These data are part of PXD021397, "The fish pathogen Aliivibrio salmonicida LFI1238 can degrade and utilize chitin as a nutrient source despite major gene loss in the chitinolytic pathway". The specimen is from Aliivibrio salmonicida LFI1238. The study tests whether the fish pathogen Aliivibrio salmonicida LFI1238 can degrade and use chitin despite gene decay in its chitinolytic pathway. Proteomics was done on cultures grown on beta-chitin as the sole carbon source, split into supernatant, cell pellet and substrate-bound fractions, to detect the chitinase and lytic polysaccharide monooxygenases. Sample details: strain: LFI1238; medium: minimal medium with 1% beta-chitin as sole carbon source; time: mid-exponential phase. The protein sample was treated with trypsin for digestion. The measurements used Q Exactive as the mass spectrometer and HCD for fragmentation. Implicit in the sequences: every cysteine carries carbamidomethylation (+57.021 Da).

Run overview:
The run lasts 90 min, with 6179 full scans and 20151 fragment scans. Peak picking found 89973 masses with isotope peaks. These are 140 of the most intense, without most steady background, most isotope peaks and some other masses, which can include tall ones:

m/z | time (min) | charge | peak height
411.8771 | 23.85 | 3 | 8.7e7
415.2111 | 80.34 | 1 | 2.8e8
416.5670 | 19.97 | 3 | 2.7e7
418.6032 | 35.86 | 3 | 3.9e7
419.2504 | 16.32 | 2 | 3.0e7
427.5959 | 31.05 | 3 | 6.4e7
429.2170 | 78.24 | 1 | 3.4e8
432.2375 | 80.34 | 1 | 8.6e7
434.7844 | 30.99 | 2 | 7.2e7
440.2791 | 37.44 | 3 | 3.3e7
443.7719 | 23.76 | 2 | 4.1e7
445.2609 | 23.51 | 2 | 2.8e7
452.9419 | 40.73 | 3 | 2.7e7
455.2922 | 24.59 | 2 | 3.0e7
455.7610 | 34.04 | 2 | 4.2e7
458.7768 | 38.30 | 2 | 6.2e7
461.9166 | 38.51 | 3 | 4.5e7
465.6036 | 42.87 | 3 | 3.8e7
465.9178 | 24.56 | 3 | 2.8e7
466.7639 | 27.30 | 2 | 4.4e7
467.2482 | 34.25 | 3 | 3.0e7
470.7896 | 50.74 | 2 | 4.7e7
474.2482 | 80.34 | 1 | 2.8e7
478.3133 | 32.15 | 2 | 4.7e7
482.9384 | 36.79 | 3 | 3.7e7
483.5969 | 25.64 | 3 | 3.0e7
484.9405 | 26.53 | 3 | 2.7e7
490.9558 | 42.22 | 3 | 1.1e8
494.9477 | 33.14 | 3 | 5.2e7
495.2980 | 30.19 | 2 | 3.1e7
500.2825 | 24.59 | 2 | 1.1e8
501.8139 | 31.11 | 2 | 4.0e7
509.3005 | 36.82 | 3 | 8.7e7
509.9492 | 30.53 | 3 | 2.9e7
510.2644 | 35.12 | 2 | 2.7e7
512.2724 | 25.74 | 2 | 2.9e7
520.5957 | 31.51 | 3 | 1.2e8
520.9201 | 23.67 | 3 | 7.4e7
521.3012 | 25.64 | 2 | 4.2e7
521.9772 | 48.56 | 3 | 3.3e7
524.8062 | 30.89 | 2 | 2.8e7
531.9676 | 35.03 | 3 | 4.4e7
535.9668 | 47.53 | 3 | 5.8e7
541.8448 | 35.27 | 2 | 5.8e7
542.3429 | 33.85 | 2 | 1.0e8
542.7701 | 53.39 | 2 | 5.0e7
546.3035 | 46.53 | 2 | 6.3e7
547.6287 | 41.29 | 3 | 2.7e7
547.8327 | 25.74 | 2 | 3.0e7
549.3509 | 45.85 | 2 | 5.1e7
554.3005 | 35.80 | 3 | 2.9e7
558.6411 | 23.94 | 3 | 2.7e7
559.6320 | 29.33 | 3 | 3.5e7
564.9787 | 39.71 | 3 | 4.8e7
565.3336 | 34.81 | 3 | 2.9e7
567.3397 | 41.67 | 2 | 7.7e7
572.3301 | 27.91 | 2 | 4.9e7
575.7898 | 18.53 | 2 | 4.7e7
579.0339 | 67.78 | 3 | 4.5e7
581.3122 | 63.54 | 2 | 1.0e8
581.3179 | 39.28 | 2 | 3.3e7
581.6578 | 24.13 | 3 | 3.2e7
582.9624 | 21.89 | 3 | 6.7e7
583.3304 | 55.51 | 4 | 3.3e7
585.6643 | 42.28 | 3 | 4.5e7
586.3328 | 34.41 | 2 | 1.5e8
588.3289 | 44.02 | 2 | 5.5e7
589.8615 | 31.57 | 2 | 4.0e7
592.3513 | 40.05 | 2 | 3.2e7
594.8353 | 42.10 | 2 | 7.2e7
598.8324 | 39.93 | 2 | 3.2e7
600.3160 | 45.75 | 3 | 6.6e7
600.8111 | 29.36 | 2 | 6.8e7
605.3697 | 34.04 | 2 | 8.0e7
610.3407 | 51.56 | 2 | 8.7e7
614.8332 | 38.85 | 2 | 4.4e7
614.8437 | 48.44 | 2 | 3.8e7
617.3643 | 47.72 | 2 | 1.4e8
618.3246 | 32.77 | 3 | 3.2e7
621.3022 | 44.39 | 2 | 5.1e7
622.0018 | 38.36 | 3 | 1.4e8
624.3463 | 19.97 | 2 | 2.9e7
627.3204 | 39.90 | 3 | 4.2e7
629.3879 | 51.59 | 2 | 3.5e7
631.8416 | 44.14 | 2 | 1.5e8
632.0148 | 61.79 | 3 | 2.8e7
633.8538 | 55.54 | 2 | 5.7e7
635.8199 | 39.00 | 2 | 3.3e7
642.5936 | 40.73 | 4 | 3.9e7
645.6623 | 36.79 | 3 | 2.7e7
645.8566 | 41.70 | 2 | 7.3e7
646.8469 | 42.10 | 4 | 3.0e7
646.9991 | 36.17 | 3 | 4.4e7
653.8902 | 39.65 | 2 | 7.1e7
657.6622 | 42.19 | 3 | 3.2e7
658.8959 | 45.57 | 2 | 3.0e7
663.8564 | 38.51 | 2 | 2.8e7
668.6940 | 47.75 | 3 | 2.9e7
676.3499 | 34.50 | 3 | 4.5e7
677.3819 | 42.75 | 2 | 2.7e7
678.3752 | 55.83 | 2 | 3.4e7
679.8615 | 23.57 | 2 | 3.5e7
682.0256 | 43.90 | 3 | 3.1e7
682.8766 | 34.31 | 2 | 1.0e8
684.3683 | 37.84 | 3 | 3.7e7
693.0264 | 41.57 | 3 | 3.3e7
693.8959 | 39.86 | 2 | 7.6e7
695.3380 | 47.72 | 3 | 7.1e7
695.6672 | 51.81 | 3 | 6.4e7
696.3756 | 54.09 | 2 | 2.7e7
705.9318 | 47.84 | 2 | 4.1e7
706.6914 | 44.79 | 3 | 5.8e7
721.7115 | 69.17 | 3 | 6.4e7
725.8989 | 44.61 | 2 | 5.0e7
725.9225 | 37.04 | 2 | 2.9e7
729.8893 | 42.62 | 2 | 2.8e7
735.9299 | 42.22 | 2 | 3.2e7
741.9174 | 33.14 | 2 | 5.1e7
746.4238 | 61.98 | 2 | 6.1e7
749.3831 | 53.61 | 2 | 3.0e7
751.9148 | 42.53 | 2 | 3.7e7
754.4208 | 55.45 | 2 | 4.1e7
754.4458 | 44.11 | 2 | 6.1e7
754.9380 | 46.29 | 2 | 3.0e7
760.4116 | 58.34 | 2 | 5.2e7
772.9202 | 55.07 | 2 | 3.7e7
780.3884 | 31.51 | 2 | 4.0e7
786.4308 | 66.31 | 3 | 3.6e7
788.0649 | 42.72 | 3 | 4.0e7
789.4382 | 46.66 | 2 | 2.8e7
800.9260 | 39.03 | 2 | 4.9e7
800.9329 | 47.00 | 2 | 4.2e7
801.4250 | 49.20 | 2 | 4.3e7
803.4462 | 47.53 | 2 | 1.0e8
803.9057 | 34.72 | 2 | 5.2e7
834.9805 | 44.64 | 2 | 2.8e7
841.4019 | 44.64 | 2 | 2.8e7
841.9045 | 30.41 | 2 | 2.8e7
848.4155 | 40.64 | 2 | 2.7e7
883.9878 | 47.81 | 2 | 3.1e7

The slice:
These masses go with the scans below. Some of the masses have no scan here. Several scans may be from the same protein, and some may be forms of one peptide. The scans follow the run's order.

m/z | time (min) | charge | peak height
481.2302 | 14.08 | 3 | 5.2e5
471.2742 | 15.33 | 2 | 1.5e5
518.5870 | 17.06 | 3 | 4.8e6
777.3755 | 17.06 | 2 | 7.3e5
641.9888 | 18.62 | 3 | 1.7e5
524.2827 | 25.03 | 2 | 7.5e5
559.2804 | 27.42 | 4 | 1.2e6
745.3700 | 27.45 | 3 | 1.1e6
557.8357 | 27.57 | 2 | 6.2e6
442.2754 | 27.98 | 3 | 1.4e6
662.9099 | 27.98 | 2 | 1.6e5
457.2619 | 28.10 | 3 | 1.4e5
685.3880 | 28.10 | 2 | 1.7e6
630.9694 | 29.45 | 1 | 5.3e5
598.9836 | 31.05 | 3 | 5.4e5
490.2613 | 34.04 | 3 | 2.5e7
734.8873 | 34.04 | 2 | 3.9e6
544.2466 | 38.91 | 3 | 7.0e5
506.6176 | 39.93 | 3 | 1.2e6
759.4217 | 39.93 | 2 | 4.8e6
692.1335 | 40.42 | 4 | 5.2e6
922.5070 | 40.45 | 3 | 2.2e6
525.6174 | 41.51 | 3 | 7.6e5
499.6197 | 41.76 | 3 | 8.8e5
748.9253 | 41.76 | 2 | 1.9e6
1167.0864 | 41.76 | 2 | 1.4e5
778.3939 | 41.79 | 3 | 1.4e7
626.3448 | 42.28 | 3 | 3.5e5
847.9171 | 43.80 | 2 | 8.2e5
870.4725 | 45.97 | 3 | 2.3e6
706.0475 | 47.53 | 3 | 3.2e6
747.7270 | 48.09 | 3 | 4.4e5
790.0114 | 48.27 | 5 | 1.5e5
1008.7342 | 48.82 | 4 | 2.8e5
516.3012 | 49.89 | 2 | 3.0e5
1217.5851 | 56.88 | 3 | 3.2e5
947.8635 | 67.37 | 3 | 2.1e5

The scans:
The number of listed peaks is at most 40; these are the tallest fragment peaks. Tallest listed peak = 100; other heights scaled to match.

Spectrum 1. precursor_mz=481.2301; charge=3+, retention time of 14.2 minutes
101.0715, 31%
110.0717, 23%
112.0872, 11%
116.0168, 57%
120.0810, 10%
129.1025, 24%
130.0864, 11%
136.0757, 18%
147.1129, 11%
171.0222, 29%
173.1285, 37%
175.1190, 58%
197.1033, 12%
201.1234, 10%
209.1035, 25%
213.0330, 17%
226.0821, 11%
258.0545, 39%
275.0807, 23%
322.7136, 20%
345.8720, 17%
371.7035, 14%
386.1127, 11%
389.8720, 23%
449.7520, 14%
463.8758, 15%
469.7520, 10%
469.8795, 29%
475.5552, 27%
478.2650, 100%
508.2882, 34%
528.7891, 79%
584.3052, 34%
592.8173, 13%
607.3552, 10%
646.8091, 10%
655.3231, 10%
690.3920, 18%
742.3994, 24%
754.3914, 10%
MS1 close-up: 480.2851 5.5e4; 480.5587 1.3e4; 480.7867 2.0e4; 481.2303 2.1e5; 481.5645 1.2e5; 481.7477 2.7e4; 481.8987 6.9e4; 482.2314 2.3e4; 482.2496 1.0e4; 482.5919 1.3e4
Shortlist:
1. CNQ(-nh3)TGRPHGYLR | 40%
2. CN(-nh3)QTGRPHGYLR | 35%
From: Small ribosomal subunit protein uS14 (rpsN, B6EPT8), if the peptide is right
Annotation for the first candidate: y1 at 175.12, y4 at 508.29, y6 at 742.40, y6 2+ at 371.70, y7 2+ at 449.75, y8 2+ at 478.27, y9 2+ at 528.79, y10 2+ at 584.31, y10 3+ at 389.87, b2 at 275.08, b3 at 386.11, y8-NH3 2+ at 469.75, b2-NH3 at 258.05, prec-NH3 3+ at 475.56, int(NQ(-nh3)) at 226.08, imm(H) at 110.07, imm(R-NH3) at 112.09, imm(Y) at 136.08

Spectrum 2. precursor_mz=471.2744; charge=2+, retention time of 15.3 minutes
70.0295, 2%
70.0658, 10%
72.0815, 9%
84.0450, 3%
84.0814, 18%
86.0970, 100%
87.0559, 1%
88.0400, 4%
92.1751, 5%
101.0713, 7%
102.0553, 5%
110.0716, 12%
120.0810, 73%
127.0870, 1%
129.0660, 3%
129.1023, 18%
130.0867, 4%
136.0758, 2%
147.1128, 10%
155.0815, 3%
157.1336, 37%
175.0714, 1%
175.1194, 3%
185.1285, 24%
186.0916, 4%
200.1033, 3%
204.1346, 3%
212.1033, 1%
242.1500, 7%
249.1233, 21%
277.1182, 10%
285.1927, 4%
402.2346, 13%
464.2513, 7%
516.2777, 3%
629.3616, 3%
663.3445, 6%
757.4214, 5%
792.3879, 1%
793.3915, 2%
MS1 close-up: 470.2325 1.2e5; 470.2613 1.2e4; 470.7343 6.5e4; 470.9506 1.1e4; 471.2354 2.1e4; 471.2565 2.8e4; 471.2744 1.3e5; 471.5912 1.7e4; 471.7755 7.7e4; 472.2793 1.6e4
Shortlist:
1. LAGAINPASK | 99%
From: Heme transporter protein HuvB, putative periplasmic binding protein (huvB, B6EN28)
Annotation: y1 at 147.11, y4 at 402.23, y5 at 516.28, y6 at 629.36, y8 at 757.42, b2 at 185.13, b3 at 242.15, y1-H2O at 129.10, y1-NH3 at 130.09, a2 at 157.13, int(AG-CO) at 101.07, int(AG) at 129.07, int(AGA) at 200.10, int(NP) at 212.10, imm(P) at 70.07, imm(K-NH3) at 84.08, imm(L/I) at 86.10, imm(N) at 87.06

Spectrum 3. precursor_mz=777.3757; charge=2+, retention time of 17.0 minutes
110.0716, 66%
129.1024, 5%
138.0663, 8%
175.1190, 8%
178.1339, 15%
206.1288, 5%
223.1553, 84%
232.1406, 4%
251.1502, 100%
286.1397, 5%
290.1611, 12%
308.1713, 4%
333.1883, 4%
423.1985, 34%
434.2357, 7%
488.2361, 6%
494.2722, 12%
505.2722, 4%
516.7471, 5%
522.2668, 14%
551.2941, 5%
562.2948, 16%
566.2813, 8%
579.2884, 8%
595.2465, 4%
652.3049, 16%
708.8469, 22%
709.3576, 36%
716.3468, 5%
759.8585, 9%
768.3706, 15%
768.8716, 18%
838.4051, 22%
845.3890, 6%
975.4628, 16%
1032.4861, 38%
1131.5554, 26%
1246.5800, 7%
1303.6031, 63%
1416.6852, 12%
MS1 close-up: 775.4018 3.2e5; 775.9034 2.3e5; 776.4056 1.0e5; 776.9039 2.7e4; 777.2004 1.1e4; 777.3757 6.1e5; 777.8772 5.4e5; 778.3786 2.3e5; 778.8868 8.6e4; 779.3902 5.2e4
Shortlist:
1. HLGDVGHEFGATTGR | 99%
From: Adenylosuccinate synthetase (purA, B6EMQ2)
Annotation: y1 at 175.12, y2 at 232.14, y3 at 333.19, y4 at 434.24, y5 at 505.27, y6 at 562.29, y7 at 709.36, y8 at 838.41, y9 at 975.46, y9 2+ at 488.24, y10 at 1032.49, y10 2+ at 516.75, y11 at 1131.56, y11 2+ at 566.28, y12 at 1246.58, y13 at 1303.60, y13 2+ at 652.30, y14 at 1416.69, y14 2+ at 708.85, b2 at 251.15, b3 at 308.17, b4 at 423.20, b5 at 522.27, b6 at 579.29, b7 at 716.35, b8 at 845.39, b3-H2O at 290.16, a2 at 223.16, a5 at 494.27, a6 at 551.29, prec-H2O 2+ at 768.37, int(LGD) at 286.14, imm(H) at 110.07, prec-H2O 2+ 13C at 768.87

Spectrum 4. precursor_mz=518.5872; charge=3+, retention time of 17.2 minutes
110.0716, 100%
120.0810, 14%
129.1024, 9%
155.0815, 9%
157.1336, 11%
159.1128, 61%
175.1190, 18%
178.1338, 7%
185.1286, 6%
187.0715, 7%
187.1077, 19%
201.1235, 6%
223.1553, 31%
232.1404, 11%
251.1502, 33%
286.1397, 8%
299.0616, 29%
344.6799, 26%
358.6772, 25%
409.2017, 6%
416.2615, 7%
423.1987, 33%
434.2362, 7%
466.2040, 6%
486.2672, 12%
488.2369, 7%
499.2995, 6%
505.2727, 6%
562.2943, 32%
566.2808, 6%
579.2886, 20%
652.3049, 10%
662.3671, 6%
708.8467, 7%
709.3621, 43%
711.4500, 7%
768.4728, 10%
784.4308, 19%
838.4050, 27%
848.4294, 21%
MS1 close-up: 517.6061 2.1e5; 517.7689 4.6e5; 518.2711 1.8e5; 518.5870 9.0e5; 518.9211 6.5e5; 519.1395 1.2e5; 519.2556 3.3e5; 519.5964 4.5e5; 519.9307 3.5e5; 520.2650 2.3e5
Same neutral mass as scan 3, in a different charge state and at about the same time. Shared peaks include that scan's y5, y6, y7, y8, y9 2+, y11 2+, y13 2+ and y14 2+.
Shortlist:
1. HLGDVGHEFGATTGR | 99%
From: Adenylosuccinate synthetase (purA, B6EMQ2)
Annotation: y1 at 175.12, y2 at 232.14, y4 at 434.24, y5 at 505.27, y6 at 562.29, y7 at 709.36, y8 at 838.41, y9 2+ at 488.24, y11 2+ at 566.28, y13 2+ at 652.30, y14 2+ at 708.85, b2 at 251.15, b4 at 423.20, b6 at 579.29, b7 2+ at 358.68, a2 at 223.16, int(LGD) at 286.14, imm(H) at 110.07, imm(F) at 120.08

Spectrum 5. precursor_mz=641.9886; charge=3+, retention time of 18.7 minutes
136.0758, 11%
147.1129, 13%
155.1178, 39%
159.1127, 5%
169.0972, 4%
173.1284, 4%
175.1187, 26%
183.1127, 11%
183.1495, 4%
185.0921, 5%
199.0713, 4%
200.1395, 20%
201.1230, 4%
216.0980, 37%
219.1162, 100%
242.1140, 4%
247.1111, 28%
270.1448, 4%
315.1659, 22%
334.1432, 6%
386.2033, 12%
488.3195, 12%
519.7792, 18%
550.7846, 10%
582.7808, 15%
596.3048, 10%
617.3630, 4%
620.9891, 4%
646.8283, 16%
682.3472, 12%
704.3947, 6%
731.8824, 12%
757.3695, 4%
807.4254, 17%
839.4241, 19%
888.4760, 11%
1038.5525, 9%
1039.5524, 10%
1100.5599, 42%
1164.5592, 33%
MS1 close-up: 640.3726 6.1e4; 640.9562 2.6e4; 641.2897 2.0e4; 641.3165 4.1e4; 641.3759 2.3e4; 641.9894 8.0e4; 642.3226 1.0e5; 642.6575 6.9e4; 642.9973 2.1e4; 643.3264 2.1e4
Shortlist:
1. M(ox)VSQVAKPDM(ox)TSESLIR | 99%
From: Holliday junction branch migration complex subunit RuvA (ruvA, B6EGJ3)
Annotation: y1 at 175.12, y4 at 488.32, y5 at 617.36, y6 at 704.39, y10 at 1164.56, y10 2+ at 582.78, y11 2+ at 646.83, y12 2+ at 682.35, y13 2+ at 731.88, y15 2+ at 839.42, b2 at 247.11, b3 at 334.14, y8-CH4SO at 888.48, y10-CH4SO at 1100.56, y10-CH4SO 2+ at 550.78, y15-CH4SO 2+ at 807.43, b2-CH4SO at 183.11, b3-CH4SO at 270.14, a2 at 219.12, int(SL-CO) at 173.13, int(AK) at 200.14, int(SL) at 201.12, int(SQ) at 216.10, int(VSQ) at 315.17, int(SQVA) at 386.20

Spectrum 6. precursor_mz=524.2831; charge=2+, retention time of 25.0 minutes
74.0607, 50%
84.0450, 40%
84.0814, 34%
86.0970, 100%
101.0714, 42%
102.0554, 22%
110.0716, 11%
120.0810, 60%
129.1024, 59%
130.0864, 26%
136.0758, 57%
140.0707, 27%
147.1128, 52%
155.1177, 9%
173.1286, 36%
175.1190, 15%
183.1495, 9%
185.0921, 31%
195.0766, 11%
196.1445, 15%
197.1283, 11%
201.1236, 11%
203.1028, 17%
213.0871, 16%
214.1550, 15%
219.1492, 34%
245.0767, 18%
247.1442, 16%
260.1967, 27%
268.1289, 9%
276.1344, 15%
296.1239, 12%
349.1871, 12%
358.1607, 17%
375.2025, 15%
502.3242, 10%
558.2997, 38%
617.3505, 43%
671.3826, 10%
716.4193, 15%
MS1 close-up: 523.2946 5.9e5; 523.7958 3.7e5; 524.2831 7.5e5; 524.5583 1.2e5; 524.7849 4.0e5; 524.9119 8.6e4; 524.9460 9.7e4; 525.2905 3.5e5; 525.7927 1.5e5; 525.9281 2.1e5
Shortlist:
1. ETTVDEIIK | 99%
From: Heme transporter protein HuvB, putative periplasmic binding protein (huvB, B6EN28)
Annotation: y1 at 147.11, y2 at 260.20, y4 at 502.32, y5 at 617.35, y6 at 716.42, y1-H2O at 129.10, y1-NH3 at 130.09, b2-H2O at 213.09, a1 at 102.06, a2 at 203.10, int(DEI) at 358.16, imm(T) at 74.06, imm(E-H2O) at 84.05, imm(K-NH3) at 84.08, imm(L/I) at 86.10

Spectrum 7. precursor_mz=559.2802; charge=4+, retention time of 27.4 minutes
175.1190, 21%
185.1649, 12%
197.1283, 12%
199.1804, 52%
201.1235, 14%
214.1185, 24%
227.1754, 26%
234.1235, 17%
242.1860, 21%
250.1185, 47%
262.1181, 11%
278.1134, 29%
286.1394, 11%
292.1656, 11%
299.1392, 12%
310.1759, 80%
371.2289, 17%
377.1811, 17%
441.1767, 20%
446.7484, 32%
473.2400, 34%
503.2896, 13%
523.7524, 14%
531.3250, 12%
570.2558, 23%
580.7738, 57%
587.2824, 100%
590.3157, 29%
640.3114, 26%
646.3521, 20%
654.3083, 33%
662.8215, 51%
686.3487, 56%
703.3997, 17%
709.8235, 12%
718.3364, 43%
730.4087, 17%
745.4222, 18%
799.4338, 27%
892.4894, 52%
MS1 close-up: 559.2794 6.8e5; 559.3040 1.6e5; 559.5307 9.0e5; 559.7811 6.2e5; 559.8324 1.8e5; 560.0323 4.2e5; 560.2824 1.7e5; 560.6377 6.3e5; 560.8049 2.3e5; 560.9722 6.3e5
Shortlist:
1. LKEVM(ox)EYHNFQLVNYYK | 99%
From: Adenylosuccinate synthetase (purA, B6EMQ2)
Annotation: y2 at 310.18, y3 at 473.24, y4 at 587.28, y5 at 686.35, y6 at 799.43, b2 at 242.19, b3 at 371.23, b8 2+ at 523.75, b9 2+ at 580.77, b10 2+ at 654.31, b11 2+ at 718.34, y2-H2O at 292.17, y4-NH3 at 570.26, b11-NH3 2+ at 709.82, int(VN) at 214.12, int(NF-CO) at 234.12, int(NY-CO) at 250.12, int(NF) at 262.12, int(NY) at 278.11, int(VNY) at 377.18, int(NYY) at 441.18

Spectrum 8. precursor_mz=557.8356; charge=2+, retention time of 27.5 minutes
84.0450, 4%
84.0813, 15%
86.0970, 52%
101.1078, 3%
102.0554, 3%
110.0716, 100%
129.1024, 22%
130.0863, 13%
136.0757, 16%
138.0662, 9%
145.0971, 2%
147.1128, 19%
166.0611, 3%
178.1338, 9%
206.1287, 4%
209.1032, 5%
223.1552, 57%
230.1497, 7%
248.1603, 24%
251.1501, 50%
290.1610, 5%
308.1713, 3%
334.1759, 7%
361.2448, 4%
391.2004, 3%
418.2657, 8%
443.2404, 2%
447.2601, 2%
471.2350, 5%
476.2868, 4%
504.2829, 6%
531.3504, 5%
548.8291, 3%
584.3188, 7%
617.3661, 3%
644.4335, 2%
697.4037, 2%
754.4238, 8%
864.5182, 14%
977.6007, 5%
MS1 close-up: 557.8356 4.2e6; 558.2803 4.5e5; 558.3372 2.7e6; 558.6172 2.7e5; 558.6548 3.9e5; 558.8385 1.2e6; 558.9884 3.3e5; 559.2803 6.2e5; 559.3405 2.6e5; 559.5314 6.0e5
Shortlist:
1. HLGYILGITK | 99%
From: Adenylosuccinate synthetase (purA, B6EMQ2)
Annotation: y1 at 147.11, y2 at 248.16, y3 at 361.24, y4 at 418.27, y5 at 531.35, y6 at 644.43, y8 at 864.52, y9 at 977.60, b2 at 251.15, b3 at 308.17, b4 at 471.24, b5 at 584.32, b6 at 697.40, b7 at 754.42, y1-H2O at 129.10, y1-NH3 at 130.09, y2-H2O at 230.15, b3-H2O at 290.16, a2 at 223.16, a4 at 443.24, prec-H2O 2+ at 548.83, int(LGY) at 334.18, int(LGYI) at 447.26, imm(K-NH3) at 84.08, imm(L/I) at 86.10, imm(K) at 101.11, imm(H) at 110.07, imm(Y) at 136.08

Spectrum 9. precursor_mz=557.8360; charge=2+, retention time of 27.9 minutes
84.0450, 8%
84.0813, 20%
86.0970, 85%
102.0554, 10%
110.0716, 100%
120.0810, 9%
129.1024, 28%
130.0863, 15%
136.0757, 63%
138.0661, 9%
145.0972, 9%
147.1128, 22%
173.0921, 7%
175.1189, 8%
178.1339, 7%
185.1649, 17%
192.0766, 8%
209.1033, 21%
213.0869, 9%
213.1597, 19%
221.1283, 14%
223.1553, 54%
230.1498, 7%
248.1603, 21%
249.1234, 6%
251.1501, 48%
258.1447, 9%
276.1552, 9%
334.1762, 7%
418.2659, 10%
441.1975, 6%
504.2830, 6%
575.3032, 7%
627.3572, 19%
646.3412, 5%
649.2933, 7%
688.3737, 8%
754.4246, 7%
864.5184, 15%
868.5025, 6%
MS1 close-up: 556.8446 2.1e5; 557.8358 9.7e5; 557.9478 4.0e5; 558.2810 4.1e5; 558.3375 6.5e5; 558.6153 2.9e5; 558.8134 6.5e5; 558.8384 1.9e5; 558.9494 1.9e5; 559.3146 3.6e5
The same precursor as scan 8 and at about the same time. Shared peaks include scan 8's b2, b7, y1, y2, y4 and y8.
Shortlist:
1. HLGYILGITK | 99%
From: Adenylosuccinate synthetase (purA, B6EMQ2)
Annotation: y1 at 147.11, y2 at 248.16, y4 at 418.27, y8 at 864.52, b2 at 251.15, b7 at 754.42, y1-H2O at 129.10, y1-NH3 at 130.09, y2-H2O at 230.15, a2 at 223.16, int(LGY) at 334.18, imm(K-NH3) at 84.08, imm(L/I) at 86.10, imm(H) at 110.07, imm(Y) at 136.08

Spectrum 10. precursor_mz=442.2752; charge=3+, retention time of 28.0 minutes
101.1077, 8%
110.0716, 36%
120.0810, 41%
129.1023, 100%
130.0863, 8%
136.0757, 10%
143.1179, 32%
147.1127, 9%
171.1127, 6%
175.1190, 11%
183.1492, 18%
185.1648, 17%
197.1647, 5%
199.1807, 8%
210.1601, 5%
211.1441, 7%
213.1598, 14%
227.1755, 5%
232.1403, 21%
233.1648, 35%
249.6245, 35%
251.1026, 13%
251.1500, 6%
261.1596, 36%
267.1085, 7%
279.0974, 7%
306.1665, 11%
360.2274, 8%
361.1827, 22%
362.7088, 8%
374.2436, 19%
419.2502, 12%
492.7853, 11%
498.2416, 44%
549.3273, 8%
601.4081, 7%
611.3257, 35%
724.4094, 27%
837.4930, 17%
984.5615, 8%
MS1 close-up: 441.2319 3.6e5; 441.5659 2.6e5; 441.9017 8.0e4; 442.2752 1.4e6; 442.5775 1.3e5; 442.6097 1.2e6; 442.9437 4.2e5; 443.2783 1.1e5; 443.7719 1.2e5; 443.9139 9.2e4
Shortlist:
1. KVLFLLLHEGR | 99%
From: Heme transporter protein HuvB, putative periplasmic binding protein (huvB, B6EN28)
Annotation: y1 at 175.12, y2 at 232.14, y3 at 361.18, y4 at 498.24, y4 2+ at 249.62, y5 at 611.33, y5 2+ at 306.17, y6 at 724.41, y6 2+ at 362.71, y7 at 837.49, y7 2+ at 419.25, y8 at 984.56, y8 2+ at 492.79, y9 2+ at 549.33, b5 at 601.41, b2-H2O at 210.16, b2-NH3 at 211.14, a1 at 101.11, int(VL-CO) at 185.16, int(LL-CO) at 199.18, int(VL) at 213.16, int(LL) at 227.18, int(LF-CO) at 233.16, int(LH) at 251.15, int(LF) at 261.16, int(HE) at 267.11, int(VLF) at 360.23, int(LFL) at 374.24, imm(H) at 110.07, imm(F) at 120.08

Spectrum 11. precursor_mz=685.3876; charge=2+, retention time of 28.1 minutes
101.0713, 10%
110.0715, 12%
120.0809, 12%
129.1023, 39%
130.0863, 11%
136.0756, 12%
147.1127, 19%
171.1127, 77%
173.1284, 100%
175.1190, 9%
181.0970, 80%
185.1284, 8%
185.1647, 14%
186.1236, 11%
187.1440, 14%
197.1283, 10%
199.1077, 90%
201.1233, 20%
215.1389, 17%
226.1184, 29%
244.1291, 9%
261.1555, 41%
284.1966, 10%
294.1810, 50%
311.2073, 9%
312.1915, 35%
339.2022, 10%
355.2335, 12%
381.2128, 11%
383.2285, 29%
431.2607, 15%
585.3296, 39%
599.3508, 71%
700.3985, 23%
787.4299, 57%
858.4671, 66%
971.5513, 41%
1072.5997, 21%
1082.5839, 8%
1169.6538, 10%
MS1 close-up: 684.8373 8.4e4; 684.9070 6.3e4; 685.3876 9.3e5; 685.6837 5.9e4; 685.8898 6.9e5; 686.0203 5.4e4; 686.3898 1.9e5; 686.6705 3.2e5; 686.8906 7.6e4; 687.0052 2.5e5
Shortlist:
1. SIPTLASTPAGINK | 99%
From: Heme transporter protein HuvB, putative periplasmic binding protein (huvB, B6EN28)
Annotation: y1 at 147.11, y2 at 261.16, y4 at 431.26, y6 at 599.35, y7 at 700.40, y8 at 787.43, y9 at 858.47, y10 at 971.55, y11 at 1072.60, y12 at 1169.65, y12 2+ at 585.33, b2 at 201.12, y1-H2O at 129.10, y1-NH3 at 130.09, y2-NH3 at 244.13, b4-H2O at 381.21, a2 at 173.13, int(GI) at 171.11, int(PT-H2O) at 181.10, int(LA) at 185.13, int(TL-CO) at 187.14, int(TL-H2O) at 197.13, int(PT) at 199.11, int(TL) at 215.14, int(PAG) at 226.12, int(IPT-H2O) at 294.18, int(IPT) at 312.19, int(PAGI) at 339.20, int(PTLA) at 383.23

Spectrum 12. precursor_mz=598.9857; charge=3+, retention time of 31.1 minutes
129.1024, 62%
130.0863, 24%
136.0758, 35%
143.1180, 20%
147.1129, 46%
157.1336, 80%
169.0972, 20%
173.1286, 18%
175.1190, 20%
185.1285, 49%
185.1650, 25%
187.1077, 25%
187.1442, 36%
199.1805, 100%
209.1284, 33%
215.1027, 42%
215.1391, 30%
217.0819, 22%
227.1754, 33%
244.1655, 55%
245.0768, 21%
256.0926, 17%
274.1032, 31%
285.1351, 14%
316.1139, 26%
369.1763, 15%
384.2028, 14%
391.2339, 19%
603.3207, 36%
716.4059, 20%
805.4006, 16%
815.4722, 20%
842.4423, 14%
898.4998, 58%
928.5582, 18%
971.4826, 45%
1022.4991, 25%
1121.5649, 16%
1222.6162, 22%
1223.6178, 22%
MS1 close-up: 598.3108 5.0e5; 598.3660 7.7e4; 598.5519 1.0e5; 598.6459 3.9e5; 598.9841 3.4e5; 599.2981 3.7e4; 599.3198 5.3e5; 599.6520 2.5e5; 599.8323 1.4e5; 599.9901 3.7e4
Shortlist:
1. VDEAVVFHPLGQENIK | 60%
From: Chaperone protein ClpB (clpB, B6EGD6), if the peptide is right
Annotation: y1 at 147.11, y8 at 898.50, b2 at 215.10, y1-H2O at 129.10, y1-NH3 at 130.09, a2 at 187.11

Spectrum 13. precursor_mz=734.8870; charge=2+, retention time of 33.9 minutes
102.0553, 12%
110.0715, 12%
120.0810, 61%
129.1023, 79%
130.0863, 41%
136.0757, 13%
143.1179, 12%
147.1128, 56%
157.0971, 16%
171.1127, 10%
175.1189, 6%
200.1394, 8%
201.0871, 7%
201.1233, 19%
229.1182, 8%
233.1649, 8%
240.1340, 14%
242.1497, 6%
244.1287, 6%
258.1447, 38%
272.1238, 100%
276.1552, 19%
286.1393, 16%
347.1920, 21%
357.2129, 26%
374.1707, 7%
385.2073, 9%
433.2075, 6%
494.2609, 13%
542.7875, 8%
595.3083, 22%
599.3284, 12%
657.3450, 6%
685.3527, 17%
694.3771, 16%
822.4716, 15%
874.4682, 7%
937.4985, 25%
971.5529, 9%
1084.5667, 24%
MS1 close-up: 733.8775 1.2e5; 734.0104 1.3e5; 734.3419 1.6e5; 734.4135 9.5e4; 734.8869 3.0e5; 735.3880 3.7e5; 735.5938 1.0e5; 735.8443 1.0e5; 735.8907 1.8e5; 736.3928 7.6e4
Shortlist:
1. VGDLFDKVTFAEK | 99%
From: Adenylosuccinate synthetase (purA, B6EMQ2)
Annotation: y1 at 147.11, y2 at 276.16, y3 at 347.19, y4 at 494.26, y5 at 595.31, y6 at 694.38, y7 at 822.47, y8 at 937.50, y9 at 1084.57, y9 2+ at 542.79, y10 2+ at 599.33, y12 2+ at 685.35, b2 at 157.10, b3 at 272.12, b4 at 385.21, b8 at 874.47, y1-NH3 at 130.09, y2-H2O at 258.14, a2 at 129.10, a3 at 244.13, a4 at 357.21, int(AE) at 201.09, int(VT) at 201.12, int(DL) at 229.12, int(GDL) at 286.14, int(GDLF) at 433.21, imm(E) at 102.06, imm(F) at 120.08

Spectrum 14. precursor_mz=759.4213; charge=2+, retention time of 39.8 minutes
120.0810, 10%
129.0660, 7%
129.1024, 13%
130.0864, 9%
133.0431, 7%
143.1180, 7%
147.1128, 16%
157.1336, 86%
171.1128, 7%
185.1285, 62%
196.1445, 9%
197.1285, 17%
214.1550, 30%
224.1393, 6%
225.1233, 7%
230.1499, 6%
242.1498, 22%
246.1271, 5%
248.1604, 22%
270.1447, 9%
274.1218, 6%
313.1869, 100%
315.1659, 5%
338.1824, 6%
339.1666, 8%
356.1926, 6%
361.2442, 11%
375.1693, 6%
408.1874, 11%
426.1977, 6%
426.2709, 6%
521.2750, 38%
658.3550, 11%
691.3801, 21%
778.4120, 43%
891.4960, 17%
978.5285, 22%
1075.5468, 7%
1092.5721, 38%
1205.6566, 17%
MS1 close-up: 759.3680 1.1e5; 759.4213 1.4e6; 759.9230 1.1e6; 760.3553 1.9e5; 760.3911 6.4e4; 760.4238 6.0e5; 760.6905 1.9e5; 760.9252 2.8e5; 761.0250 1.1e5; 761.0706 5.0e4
Shortlist:
1. AIQINSLSGICLTK | 99%
From: Adenylosuccinate synthetase (purA, B6EMQ2)
Annotation: y1 at 147.11, y2 at 248.16, y3 at 361.24, y4 at 521.28, y6 at 691.38, y7 at 778.41, y8 at 891.50, y9 at 978.53, y10 at 1092.57, y11 at 1205.66, b2 at 185.13, b3 at 313.19, b4 at 426.27, y1-H2O at 129.10, y1-NH3 at 130.09, y2-H2O at 230.15, y10-NH3 at 1075.55, y12-H2O 2+ at 658.36, a2 at 157.13, int(GI-CO) at 143.12, int(GI) at 171.11, int(IQ-CO) at 214.16, int(IQ) at 242.15, int(IC-CO) at 246.13, int(IC) at 274.12, int(INS) at 315.17, int(QIN) at 356.19, int(CLT) at 375.17, imm(C(cam)) at 133.04

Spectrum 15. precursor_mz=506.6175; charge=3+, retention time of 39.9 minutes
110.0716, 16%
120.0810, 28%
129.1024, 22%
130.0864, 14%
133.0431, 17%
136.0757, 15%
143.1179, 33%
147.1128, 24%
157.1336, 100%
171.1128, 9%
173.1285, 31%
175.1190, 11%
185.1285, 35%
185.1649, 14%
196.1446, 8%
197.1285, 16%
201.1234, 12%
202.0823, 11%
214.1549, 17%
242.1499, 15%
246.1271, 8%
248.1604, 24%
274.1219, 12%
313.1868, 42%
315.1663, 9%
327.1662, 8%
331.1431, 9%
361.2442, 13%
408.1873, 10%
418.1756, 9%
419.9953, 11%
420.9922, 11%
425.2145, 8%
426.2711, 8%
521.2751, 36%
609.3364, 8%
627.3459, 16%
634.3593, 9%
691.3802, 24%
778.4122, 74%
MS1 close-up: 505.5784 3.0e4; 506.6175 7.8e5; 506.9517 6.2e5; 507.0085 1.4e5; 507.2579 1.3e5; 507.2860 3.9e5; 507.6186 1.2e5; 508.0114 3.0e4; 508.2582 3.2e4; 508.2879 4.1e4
Same neutral mass as scan 14, in a different charge state and at about the same time. Recurring here: that scan's b3, b4, y1, y2, y3, y4, y6 and y7.
Shortlist:
1. AIQINSLSGICLTK | 99%
From: Adenylosuccinate synthetase (purA, B6EMQ2)
Annotation: y1 at 147.11, y2 at 248.16, y3 at 361.24, y4 at 521.28, y5 at 634.36, y6 at 691.38, y7 at 778.41, b2 at 185.13, b3 at 313.19, b4 at 426.27, b6 at 627.35, y1-H2O at 129.10, y1-NH3 at 130.09, b6-H2O at 609.34, a2 at 157.13, int(GI-CO) at 143.12, int(GI) at 171.11, int(SL-CO) at 173.13, int(SL) at 201.12, int(NS) at 202.08, int(IQ-CO) at 214.15, int(IQ) at 242.15, int(IC-CO) at 246.13, int(IC) at 274.12, int(INS) at 315.17, int(GIC) at 331.14, int(SGIC) at 418.18, imm(C(cam)) at 133.04

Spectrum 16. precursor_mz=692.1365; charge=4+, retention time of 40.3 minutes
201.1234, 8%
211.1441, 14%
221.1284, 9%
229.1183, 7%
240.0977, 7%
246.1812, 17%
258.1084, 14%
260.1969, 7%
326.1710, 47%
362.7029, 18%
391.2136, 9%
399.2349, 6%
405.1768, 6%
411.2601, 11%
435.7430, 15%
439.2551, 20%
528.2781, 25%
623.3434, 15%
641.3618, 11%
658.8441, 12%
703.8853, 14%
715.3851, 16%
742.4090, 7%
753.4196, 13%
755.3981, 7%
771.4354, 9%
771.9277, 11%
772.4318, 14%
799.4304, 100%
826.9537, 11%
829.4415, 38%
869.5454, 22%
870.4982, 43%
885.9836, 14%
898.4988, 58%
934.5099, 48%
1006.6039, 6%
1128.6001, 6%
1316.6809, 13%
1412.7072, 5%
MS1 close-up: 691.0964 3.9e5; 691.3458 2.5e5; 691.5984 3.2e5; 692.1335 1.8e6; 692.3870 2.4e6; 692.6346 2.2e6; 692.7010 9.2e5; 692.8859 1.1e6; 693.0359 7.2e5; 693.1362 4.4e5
Shortlist:
1. RIEELTGVPIDIISTGPDRNETIVK | 90%
From: Adenylosuccinate synthetase (purA, B6EMQ2)
Annotation: y2 at 246.18, y10 at 1128.60, y12 at 1316.68, y12 2+ at 658.84, y13 2+ at 715.39, y14 2+ at 771.93, y15 2+ at 829.44, y16 2+ at 885.98, y17 2+ at 934.51, y17 3+ at 623.34, b3 at 399.23, b4 at 528.28, b5 at 641.36, b6 at 742.41, b7 at 799.43, b8 at 898.50, b6-H2O 2+ at 362.70, b7-H2O 2+ at 391.21, a7 at 771.44, a8 at 870.50, int(IS) at 201.12, int(PI) at 211.14, int(ID) at 229.12, int(PID) at 326.17, int(PIDI) at 439.26, y14 2+ 13C at 772.43

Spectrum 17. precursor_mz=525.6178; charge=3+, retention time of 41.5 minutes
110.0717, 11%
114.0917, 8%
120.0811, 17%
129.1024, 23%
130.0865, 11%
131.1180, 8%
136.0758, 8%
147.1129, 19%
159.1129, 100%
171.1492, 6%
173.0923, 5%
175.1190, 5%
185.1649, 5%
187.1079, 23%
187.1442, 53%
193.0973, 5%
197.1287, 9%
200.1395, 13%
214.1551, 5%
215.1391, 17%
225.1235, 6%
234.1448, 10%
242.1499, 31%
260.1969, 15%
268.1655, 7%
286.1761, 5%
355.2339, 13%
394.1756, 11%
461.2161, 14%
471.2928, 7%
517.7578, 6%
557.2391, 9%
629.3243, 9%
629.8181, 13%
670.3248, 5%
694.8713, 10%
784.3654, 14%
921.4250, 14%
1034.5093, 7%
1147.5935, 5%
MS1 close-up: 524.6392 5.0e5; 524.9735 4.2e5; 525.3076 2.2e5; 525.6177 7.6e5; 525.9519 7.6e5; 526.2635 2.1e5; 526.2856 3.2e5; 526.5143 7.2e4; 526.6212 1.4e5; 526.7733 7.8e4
Shortlist:
1. SVIQLLHNLYCSK | 99%
From: Transcriptional activator HlyU (hlyU, B6EMY2)
Annotation: y1 at 147.11, y2 at 234.14, y3 at 394.18, y4 at 557.24, y5 at 670.32, y6 at 784.37, y7 at 921.43, y7 2+ at 461.22, y8 at 1034.51, y8 2+ at 517.76, y9 at 1147.59, y11 2+ at 694.87, b2 at 187.11, y1-H2O at 129.10, y1-NH3 at 130.09, y10-H2O 2+ at 629.32, y10-NH3 2+ at 629.82, a2 at 159.11, int(IQ-CO) at 214.16, int(IQ) at 242.15, int(IQL) at 355.23, imm(H) at 110.07, imm(Y) at 136.08

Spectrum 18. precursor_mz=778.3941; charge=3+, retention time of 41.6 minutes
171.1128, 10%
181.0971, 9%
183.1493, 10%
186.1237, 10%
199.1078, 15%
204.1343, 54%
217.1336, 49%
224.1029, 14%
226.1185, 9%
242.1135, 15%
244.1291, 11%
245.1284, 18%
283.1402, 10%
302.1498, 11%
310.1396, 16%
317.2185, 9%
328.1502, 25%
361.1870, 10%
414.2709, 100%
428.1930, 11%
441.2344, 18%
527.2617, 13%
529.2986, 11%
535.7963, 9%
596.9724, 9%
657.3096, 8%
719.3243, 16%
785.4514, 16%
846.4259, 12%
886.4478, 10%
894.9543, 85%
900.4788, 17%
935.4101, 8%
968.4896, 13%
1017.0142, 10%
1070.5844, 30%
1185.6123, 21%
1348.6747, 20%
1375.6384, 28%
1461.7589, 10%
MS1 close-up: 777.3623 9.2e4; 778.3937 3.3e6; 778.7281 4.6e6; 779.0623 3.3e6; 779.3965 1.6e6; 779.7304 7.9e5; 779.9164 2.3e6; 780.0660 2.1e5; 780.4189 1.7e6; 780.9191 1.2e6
Shortlist:
1. VGSGPFPTELYDGLDKQDPIGK | 99%
From: Adenylosuccinate synthetase (purA, B6EMQ2)
Annotation: y2 at 204.13, y3 at 317.22, y4 at 414.27, y5 at 529.30, y7 at 785.45, y8 at 900.48, y10 at 1070.58, y10 2+ at 535.80, y11 at 1185.61, y12 at 1348.67, y13 at 1461.76, y15 2+ at 846.43, y16 2+ at 894.95, y17 2+ at 968.49, y18 2+ at 1017.01, b3 at 244.13, y2-H2O at 186.12, y16-NH3 2+ at 886.45, b3-H2O at 226.12, b4-H2O at 283.14, b6-H2O at 527.26, int(GL) at 171.11, int(PT-H2O) at 181.10, int(PT) at 199.11, int(PF-CO) at 217.13, int(SGP-H2O) at 224.10, int(SGP) at 242.11, int(PF) at 245.13, int(GPF) at 302.15, int(PTE-H2O) at 310.14, int(PTE) at 328.15, int(PTEL) at 441.23, int(PTELYD) at 719.32

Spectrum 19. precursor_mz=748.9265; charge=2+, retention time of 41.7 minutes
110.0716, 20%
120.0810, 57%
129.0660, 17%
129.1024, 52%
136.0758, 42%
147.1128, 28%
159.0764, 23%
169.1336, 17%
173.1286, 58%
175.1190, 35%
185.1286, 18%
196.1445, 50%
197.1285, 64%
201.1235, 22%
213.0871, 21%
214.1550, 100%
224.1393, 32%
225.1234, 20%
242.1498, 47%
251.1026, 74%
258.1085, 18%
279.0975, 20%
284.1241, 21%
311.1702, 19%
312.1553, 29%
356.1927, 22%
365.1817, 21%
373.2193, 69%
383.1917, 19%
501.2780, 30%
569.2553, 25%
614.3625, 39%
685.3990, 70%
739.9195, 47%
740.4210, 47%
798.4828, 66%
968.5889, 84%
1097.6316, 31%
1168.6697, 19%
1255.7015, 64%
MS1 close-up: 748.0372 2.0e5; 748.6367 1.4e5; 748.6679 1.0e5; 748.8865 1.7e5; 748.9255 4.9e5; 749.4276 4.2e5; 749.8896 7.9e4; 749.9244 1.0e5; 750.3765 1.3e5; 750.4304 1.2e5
Shortlist:
1. QLSAEGLLALQPTR | 99%
From: Heme transporter protein HuvB, putative periplasmic binding protein (huvB, B6EN28)
Annotation: y1 at 175.12, y3 at 373.22, y4 at 501.28, y5 at 614.36, y6 at 685.40, y7 at 798.48, y9 at 968.59, y10 at 1097.63, y11 at 1168.67, y12 at 1255.70, b2 at 242.15, y3-NH3 at 356.19, b2-H2O at 224.14, b2-NH3 at 225.12, b3-H2O at 311.17, b3-NH3 at 312.16, b4-NH3 at 383.19, b6-NH3 at 569.26, a2 at 214.16, prec-H2O 2+ at 739.92, int(SA) at 159.08, int(LS-CO) at 173.13, int(LA) at 185.13, int(LS) at 201.12, int(AEG) at 258.11, prec-H2O 2+ 13C at 740.42

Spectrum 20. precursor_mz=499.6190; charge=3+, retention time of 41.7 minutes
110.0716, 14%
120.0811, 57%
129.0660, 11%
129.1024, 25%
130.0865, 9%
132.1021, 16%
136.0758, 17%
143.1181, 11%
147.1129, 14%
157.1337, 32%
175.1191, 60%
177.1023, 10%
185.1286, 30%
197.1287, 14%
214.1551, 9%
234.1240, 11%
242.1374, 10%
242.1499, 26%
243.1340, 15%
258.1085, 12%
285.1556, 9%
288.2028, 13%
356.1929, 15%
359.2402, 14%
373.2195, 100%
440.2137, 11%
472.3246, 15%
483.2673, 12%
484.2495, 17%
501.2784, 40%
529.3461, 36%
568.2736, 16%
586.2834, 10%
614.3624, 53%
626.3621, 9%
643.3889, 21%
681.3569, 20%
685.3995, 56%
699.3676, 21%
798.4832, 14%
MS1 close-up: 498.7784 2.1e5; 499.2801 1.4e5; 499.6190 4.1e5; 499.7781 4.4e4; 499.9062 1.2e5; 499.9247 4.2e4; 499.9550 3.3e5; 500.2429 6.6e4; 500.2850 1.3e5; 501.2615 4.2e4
The same neutral mass as scan 19, at another charge and at about the same time. Shared peaks include scan 19's b2, y1, y3, y4, y5, y6 and y7.
Shortlist:
1. QLSAEGLLALQPTR | 98%
From: Heme transporter protein HuvB, putative periplasmic binding protein (huvB, B6EN28)
Annotation: y1 at 175.12, y3 at 373.22, y4 at 501.28, y5 at 614.36, y6 at 685.40, y7 at 798.48, b2 at 242.15, b6 at 586.28, b7 at 699.37, y3-NH3 at 356.19, y4-H2O at 483.27, y4-NH3 at 484.25, y4-H2O 2+ at 242.14, b6-H2O at 568.27, b7-H2O at 681.36, a2 at 214.16, int(LA-CO) at 157.13, int(LA) at 185.13, int(AEG) at 258.11

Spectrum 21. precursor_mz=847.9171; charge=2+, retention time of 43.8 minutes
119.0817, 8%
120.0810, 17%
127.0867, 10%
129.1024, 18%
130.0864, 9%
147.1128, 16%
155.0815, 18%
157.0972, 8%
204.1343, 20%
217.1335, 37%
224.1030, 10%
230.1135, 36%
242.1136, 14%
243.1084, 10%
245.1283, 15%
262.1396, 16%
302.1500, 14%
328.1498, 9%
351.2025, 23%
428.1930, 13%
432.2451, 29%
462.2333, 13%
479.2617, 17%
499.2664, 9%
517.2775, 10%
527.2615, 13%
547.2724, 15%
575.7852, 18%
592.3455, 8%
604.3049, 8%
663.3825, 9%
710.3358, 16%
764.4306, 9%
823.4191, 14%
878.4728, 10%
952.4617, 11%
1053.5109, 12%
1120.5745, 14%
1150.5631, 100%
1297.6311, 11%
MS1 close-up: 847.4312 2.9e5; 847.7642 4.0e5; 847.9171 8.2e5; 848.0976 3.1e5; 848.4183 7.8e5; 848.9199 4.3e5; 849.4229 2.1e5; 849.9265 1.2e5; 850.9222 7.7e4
Relative to scan 18, the neutral mass is about 638.34 Da lighter. Shifted by that mass: that scan's y7 to 147.11 (y1 here), y8 to 262.14 (y2 here), y10 to 432.25 (y4 here), y11 to 547.27 (y5 here), y12 to 710.34 (y6 here).
Shortlist:
1. VGSGPFPTELYDGLDK | 99%
From: Adenylosuccinate synthetase (purA, B6EMQ2)
Annotation: y1 at 147.11, y2 at 262.14, y4 at 432.25, y5 at 547.27, y6 at 710.34, y7 at 823.42, y8 at 952.46, y9 at 1053.51, y9 2+ at 527.26, y10 at 1150.56, y10 2+ at 575.79, y11 at 1297.63, b2 at 157.10, y1-NH3 at 130.09, a2 at 129.10, int(GP-CO) at 127.09, int(GP) at 155.08, int(PF-CO) at 217.13, int(SGP-H2O) at 224.10, int(SGP) at 242.11, int(PF) at 245.13, int(GPF) at 302.15, int(PTE) at 328.15, imm(F) at 120.08

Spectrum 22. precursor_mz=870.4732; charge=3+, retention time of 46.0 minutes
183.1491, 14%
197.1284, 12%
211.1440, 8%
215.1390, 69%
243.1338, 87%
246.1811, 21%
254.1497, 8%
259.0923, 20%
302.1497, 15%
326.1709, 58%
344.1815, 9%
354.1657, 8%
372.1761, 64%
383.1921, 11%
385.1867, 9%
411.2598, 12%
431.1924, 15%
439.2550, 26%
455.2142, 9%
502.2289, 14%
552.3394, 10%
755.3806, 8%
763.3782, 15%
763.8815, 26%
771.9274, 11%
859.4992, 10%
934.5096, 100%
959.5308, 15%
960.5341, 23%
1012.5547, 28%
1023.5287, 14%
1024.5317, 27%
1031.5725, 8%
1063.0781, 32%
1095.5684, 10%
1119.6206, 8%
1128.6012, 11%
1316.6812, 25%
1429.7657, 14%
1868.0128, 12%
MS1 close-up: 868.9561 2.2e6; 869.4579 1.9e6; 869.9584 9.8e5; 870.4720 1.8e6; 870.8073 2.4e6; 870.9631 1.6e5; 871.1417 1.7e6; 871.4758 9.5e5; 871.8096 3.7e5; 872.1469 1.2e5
Compared with scan 16, the neutral mass is about 156.12 Da lighter. The peaks in common include that scan's y2, y10, y12, y14 2+ and y17 2+.
Shortlist:
1. IEELTGVPIDIISTGPDRNETIVK | 90%
From: Adenylosuccinate synthetase (purA, B6EMQ2)
Annotation: y2 at 246.18, y7 at 859.50, y10 at 1128.60, y12 at 1316.68, y13 at 1429.77, y14 2+ at 771.93, y17 at 1868.01, y17 2+ at 934.51, y19 2+ at 1012.55, y20 2+ at 1063.08, y21 2+ at 1119.62, b2 at 243.13, b3 at 372.18, b3-H2O at 354.17, a2 at 215.14, a3 at 344.18, int(PI-CO) at 183.15, int(VP) at 197.13, int(PI) at 211.14, int(GVP) at 254.15, int(EE) at 259.09, int(PID) at 326.17, int(PIDI) at 439.26, int(PIDII) at 552.34

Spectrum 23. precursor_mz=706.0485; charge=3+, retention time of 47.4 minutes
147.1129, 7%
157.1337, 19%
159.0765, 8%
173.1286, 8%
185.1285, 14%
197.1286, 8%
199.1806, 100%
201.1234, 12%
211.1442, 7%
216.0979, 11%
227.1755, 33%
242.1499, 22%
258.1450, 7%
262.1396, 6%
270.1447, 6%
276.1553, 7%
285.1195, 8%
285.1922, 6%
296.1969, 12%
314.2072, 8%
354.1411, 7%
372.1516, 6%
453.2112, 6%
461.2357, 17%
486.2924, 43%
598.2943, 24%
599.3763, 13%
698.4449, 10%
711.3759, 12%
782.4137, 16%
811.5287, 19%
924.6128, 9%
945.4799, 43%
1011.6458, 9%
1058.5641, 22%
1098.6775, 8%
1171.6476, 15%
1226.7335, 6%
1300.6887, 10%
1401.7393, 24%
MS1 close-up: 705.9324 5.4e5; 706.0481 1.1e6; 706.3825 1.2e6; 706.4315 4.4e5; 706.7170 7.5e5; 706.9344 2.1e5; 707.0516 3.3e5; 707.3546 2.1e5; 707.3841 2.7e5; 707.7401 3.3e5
Shortlist:
1. IISAGSSVTELIYALHAQDK | 99%
From: Heme transporter protein HuvB, putative periplasmic binding protein (huvB, B6EN28)
Annotation: y1 at 147.11, y2 at 262.14, y4 at 461.24, y5 at 598.29, y6 at 711.38, y7 at 782.41, y11 at 1300.69, y12 at 1401.74, b2 at 227.18, b3 at 314.21, b10 at 945.48, b11 at 1058.56, b12 at 1171.65, b3-H2O at 296.20, a2 at 199.18, int(SA) at 159.08, int(IS-CO) at 173.13, int(IS) at 201.12, int(SAG) at 216.10
Looks chimeric with: ALGASSILVLPIEK (2+), giving b2 at 185.13, b3 at 242.15, y2 at 276.16, y4 at 486.29, y5 at 599.38, y6 at 698.44, y7 at 811.53, y8 at 924.61, y9 at 1011.65, y10 at 1098.68, y12 at 1226.73

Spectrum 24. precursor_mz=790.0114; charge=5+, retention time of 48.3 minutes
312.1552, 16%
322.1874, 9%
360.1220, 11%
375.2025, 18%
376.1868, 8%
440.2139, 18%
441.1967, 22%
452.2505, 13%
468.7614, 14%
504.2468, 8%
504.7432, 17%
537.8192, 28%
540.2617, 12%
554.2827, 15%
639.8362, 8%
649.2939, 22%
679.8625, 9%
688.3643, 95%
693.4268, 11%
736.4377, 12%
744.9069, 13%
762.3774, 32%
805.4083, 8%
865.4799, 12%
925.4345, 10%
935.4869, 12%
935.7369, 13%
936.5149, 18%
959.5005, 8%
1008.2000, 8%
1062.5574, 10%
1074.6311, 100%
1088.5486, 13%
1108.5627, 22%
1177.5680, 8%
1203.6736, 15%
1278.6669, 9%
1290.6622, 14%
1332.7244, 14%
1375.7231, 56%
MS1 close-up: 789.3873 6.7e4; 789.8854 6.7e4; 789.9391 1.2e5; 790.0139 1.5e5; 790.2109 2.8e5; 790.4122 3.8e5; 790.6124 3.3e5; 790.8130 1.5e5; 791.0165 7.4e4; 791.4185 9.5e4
Shortlist: none found

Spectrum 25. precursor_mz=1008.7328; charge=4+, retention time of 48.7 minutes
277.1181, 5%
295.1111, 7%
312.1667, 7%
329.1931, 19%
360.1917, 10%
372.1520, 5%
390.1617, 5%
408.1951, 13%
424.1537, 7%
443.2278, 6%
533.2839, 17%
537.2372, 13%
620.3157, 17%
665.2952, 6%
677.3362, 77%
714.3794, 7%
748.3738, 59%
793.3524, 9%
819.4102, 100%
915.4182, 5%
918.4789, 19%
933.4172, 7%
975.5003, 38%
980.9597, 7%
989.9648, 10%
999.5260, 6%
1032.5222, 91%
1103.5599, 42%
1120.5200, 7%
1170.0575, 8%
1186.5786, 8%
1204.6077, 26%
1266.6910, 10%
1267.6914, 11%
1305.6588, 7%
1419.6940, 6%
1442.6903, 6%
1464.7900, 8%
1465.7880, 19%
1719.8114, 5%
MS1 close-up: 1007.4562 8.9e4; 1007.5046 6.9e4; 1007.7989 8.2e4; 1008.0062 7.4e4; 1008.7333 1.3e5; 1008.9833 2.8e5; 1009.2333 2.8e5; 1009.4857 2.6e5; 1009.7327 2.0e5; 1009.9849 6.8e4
Shortlist:
1. IM(ox)FEGAQGTLLDIDHGTYPYVTSSNTTAGGVAAGSGFGPR | 90%
From: Adenylosuccinate synthetase (purA, B6EMQ2)
Annotation: y3 at 329.19, y5 at 533.28, y6 at 620.32, y7 at 677.34, y8 at 748.37, y9 at 819.41, y10 at 918.48, y11 at 975.50, y12 at 1032.52, y13 at 1103.56, y14 at 1204.61, y15 at 1305.66, y16 at 1419.69, b3 at 408.20, b4 at 537.24, b6 at 665.30, b7 at 793.35, b18 2+ at 989.96, y3-NH3 at 312.17, b9-H2O at 933.42, b18-H2O 2+ at 980.96, int(FE) at 277.12, int(M(ox)F) at 295.11, int(PYV) at 360.19, int(TSSN) at 390.16, int(M(ox)FE) at 424.15

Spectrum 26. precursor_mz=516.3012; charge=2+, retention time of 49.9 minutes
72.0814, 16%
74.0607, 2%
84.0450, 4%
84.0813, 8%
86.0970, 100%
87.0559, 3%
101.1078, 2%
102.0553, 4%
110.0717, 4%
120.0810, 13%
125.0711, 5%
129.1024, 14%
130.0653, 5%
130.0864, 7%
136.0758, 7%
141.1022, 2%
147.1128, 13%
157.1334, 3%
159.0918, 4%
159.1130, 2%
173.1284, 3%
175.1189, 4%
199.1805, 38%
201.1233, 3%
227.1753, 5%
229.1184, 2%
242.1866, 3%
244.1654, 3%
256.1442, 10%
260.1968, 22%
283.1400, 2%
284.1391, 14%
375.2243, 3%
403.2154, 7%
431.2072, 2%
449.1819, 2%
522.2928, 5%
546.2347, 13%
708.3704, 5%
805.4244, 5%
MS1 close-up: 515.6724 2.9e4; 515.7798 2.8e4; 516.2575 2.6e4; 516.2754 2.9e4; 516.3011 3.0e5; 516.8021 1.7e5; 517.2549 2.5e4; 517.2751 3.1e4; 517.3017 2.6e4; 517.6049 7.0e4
Shortlist:
1. LIPWFDLK | 99%
From: Bis(5'-nucleosyl)-tetraphosphatase, symmetrical (apaH, B6EL47)
Annotation: y1 at 147.11, y2 at 260.20, y3 at 375.22, y4 at 522.29, y5 at 708.37, y6 at 805.42, y6 2+ at 403.22, b2 at 227.18, y1-H2O at 129.10, y1-NH3 at 130.09, y2-H2O at 242.19, a2 at 199.18, int(DL-CO) at 201.12, int(DL) at 229.12, int(PW-CO) at 256.14, int(PW) at 284.14, int(PWF) at 431.21, int(WFD) at 449.18, int(PWFD) at 546.23, imm(K-NH3) at 84.08, imm(L/I) at 86.10, imm(K) at 101.11, imm(F) at 120.08, imm(W) at 159.09

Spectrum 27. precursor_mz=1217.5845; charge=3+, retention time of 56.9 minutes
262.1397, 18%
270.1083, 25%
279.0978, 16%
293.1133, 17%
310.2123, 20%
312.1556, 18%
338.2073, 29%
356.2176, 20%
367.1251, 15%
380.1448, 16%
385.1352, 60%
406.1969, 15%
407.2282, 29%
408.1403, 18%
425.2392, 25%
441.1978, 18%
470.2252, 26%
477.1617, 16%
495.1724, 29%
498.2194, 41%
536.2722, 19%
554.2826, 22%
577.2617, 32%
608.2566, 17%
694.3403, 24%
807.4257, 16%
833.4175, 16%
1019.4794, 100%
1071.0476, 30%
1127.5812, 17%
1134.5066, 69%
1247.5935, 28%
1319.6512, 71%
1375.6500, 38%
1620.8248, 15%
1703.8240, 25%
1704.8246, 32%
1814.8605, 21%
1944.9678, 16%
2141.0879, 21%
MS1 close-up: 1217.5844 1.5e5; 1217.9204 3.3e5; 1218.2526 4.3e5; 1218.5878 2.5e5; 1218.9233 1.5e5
Shortlist: none found

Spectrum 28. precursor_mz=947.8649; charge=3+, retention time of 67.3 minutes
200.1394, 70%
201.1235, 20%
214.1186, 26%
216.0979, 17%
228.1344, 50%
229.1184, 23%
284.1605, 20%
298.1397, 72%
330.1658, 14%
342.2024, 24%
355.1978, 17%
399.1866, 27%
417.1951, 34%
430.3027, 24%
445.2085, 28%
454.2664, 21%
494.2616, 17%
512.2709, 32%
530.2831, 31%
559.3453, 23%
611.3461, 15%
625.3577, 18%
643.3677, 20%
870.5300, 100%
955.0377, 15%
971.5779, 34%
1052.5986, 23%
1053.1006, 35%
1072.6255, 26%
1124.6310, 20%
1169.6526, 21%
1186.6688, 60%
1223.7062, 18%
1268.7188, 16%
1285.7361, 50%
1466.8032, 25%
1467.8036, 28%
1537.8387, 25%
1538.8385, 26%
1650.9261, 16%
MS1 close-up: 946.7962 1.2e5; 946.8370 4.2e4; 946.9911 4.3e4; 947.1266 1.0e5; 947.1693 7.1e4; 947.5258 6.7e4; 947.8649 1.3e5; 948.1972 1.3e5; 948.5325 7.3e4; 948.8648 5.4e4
Shortlist:
1. STLDLLSQSGINVNIVNTTPTIEGLLK via the M+1 peak | 85%
From: Heme transporter protein HuvB, putative periplasmic binding protein (huvB, B6EN28)
Annotation: y4 at 430.30, y5 at 559.35, y8 at 870.53, y9 at 971.58, y10 at 1072.63, y11 at 1186.67, y12 at 1285.74, b4 at 417.20, b5 at 530.28, b6 at 643.37, y11-NH3 at 1169.65, y12-NH3 at 1268.72, b3-H2O at 284.16, b4-H2O at 399.19, b5-H2O at 512.27, b6-H2O at 625.36, int(IN-CO) at 200.14, int(LS) at 201.12, int(NV) at 214.12, int(SQ) at 216.10, int(IN) at 228.13, int(LD) at 229.12, int(TLD) at 330.17, int(LDL) at 342.20

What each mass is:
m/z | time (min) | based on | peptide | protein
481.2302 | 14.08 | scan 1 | CNQ(-nh3)TGRPHGYLR (only a guess) | rpsN, if the peptide is right
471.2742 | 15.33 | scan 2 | LAGAINPASK | huvB
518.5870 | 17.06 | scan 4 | HLGDVGHEFGATTGR | purA
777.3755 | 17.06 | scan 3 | HLGDVGHEFGATTGR | purA
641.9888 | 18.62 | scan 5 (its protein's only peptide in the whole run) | M(ox)VSQVAKPDM(ox)TSESLIR | ruvA (rests on one peptide)
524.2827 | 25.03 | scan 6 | ETTVDEIIK | huvB
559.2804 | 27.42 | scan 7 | LKEVM(ox)EYHNFQLVNYYK | purA
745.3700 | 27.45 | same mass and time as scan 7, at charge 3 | LKEVM(ox)EYHNFQLVNYYK | purA
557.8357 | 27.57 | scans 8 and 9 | HLGYILGITK | purA
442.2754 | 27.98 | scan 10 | KVLFLLLHEGR | huvB
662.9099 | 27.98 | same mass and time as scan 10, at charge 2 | KVLFLLLHEGR | huvB
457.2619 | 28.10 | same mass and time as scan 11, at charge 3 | SIPTLASTPAGINK | huvB
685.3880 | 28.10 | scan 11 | SIPTLASTPAGINK | huvB
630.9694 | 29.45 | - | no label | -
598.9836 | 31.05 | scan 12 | VDEAVVFHPLGQENIK (uncertain) | clpB, if the peptide is right
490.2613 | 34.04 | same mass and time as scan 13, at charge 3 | VGDLFDKVTFAEK | purA
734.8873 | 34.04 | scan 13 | VGDLFDKVTFAEK | purA
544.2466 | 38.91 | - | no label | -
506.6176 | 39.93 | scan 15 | AIQINSLSGICLTK | purA
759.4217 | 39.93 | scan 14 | AIQINSLSGICLTK | purA
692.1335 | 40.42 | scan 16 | RIEELTGVPIDIISTGPDRNETIVK | purA
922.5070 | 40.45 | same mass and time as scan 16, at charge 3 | RIEELTGVPIDIISTGPDRNETIVK | purA
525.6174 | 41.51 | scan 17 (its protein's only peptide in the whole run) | SVIQLLHNLYCSK | hlyU (rests on one peptide)
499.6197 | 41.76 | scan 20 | QLSAEGLLALQPTR | huvB
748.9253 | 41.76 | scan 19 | QLSAEGLLALQPTR | huvB
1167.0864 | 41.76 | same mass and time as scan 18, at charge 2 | VGSGPFPTELYDGLDKQDPIGK | purA
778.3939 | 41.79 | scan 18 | VGSGPFPTELYDGLDKQDPIGK | purA
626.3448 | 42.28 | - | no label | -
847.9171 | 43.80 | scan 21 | VGSGPFPTELYDGLDK | purA
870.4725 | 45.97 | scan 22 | IEELTGVPIDIISTGPDRNETIVK | purA
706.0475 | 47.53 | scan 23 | IISAGSSVTELIYALHAQDK | huvB
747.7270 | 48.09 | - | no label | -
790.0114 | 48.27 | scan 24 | no label | -
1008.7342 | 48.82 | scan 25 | IM(ox)FEGAQGTLLDIDHGTYPYVTSSNTTAGGVAAGSGFGPR | purA
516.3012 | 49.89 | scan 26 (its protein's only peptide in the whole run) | LIPWFDLK | apaH (rests on one peptide)
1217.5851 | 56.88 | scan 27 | no label | -
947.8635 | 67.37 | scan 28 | STLDLLSQSGINVNIVNTTPTIEGLLK via the M+1 peak | huvB

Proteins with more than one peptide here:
- Scans 2, 6, 10, 11, 19, 20, 23 and 28: 7 peptides of Heme transporter protein HuvB, putative periplasmic binding protein (huvB, B6EN28). These scans cover residues 33-52, 76-89, 100-126, 167-177, 185-203 and 243-256 of its 290 residues.
- Scans 3, 4, 7, 8, 9, 13, 14, 15, 16, 18, 21, 22 and 25: 10 peptides of Adenylosuccinate synthetase (purA, B6EMQ2). These scans cover residues 149-178, 219-268, 274-310, 325-338 and 408-432 of its 438 residues.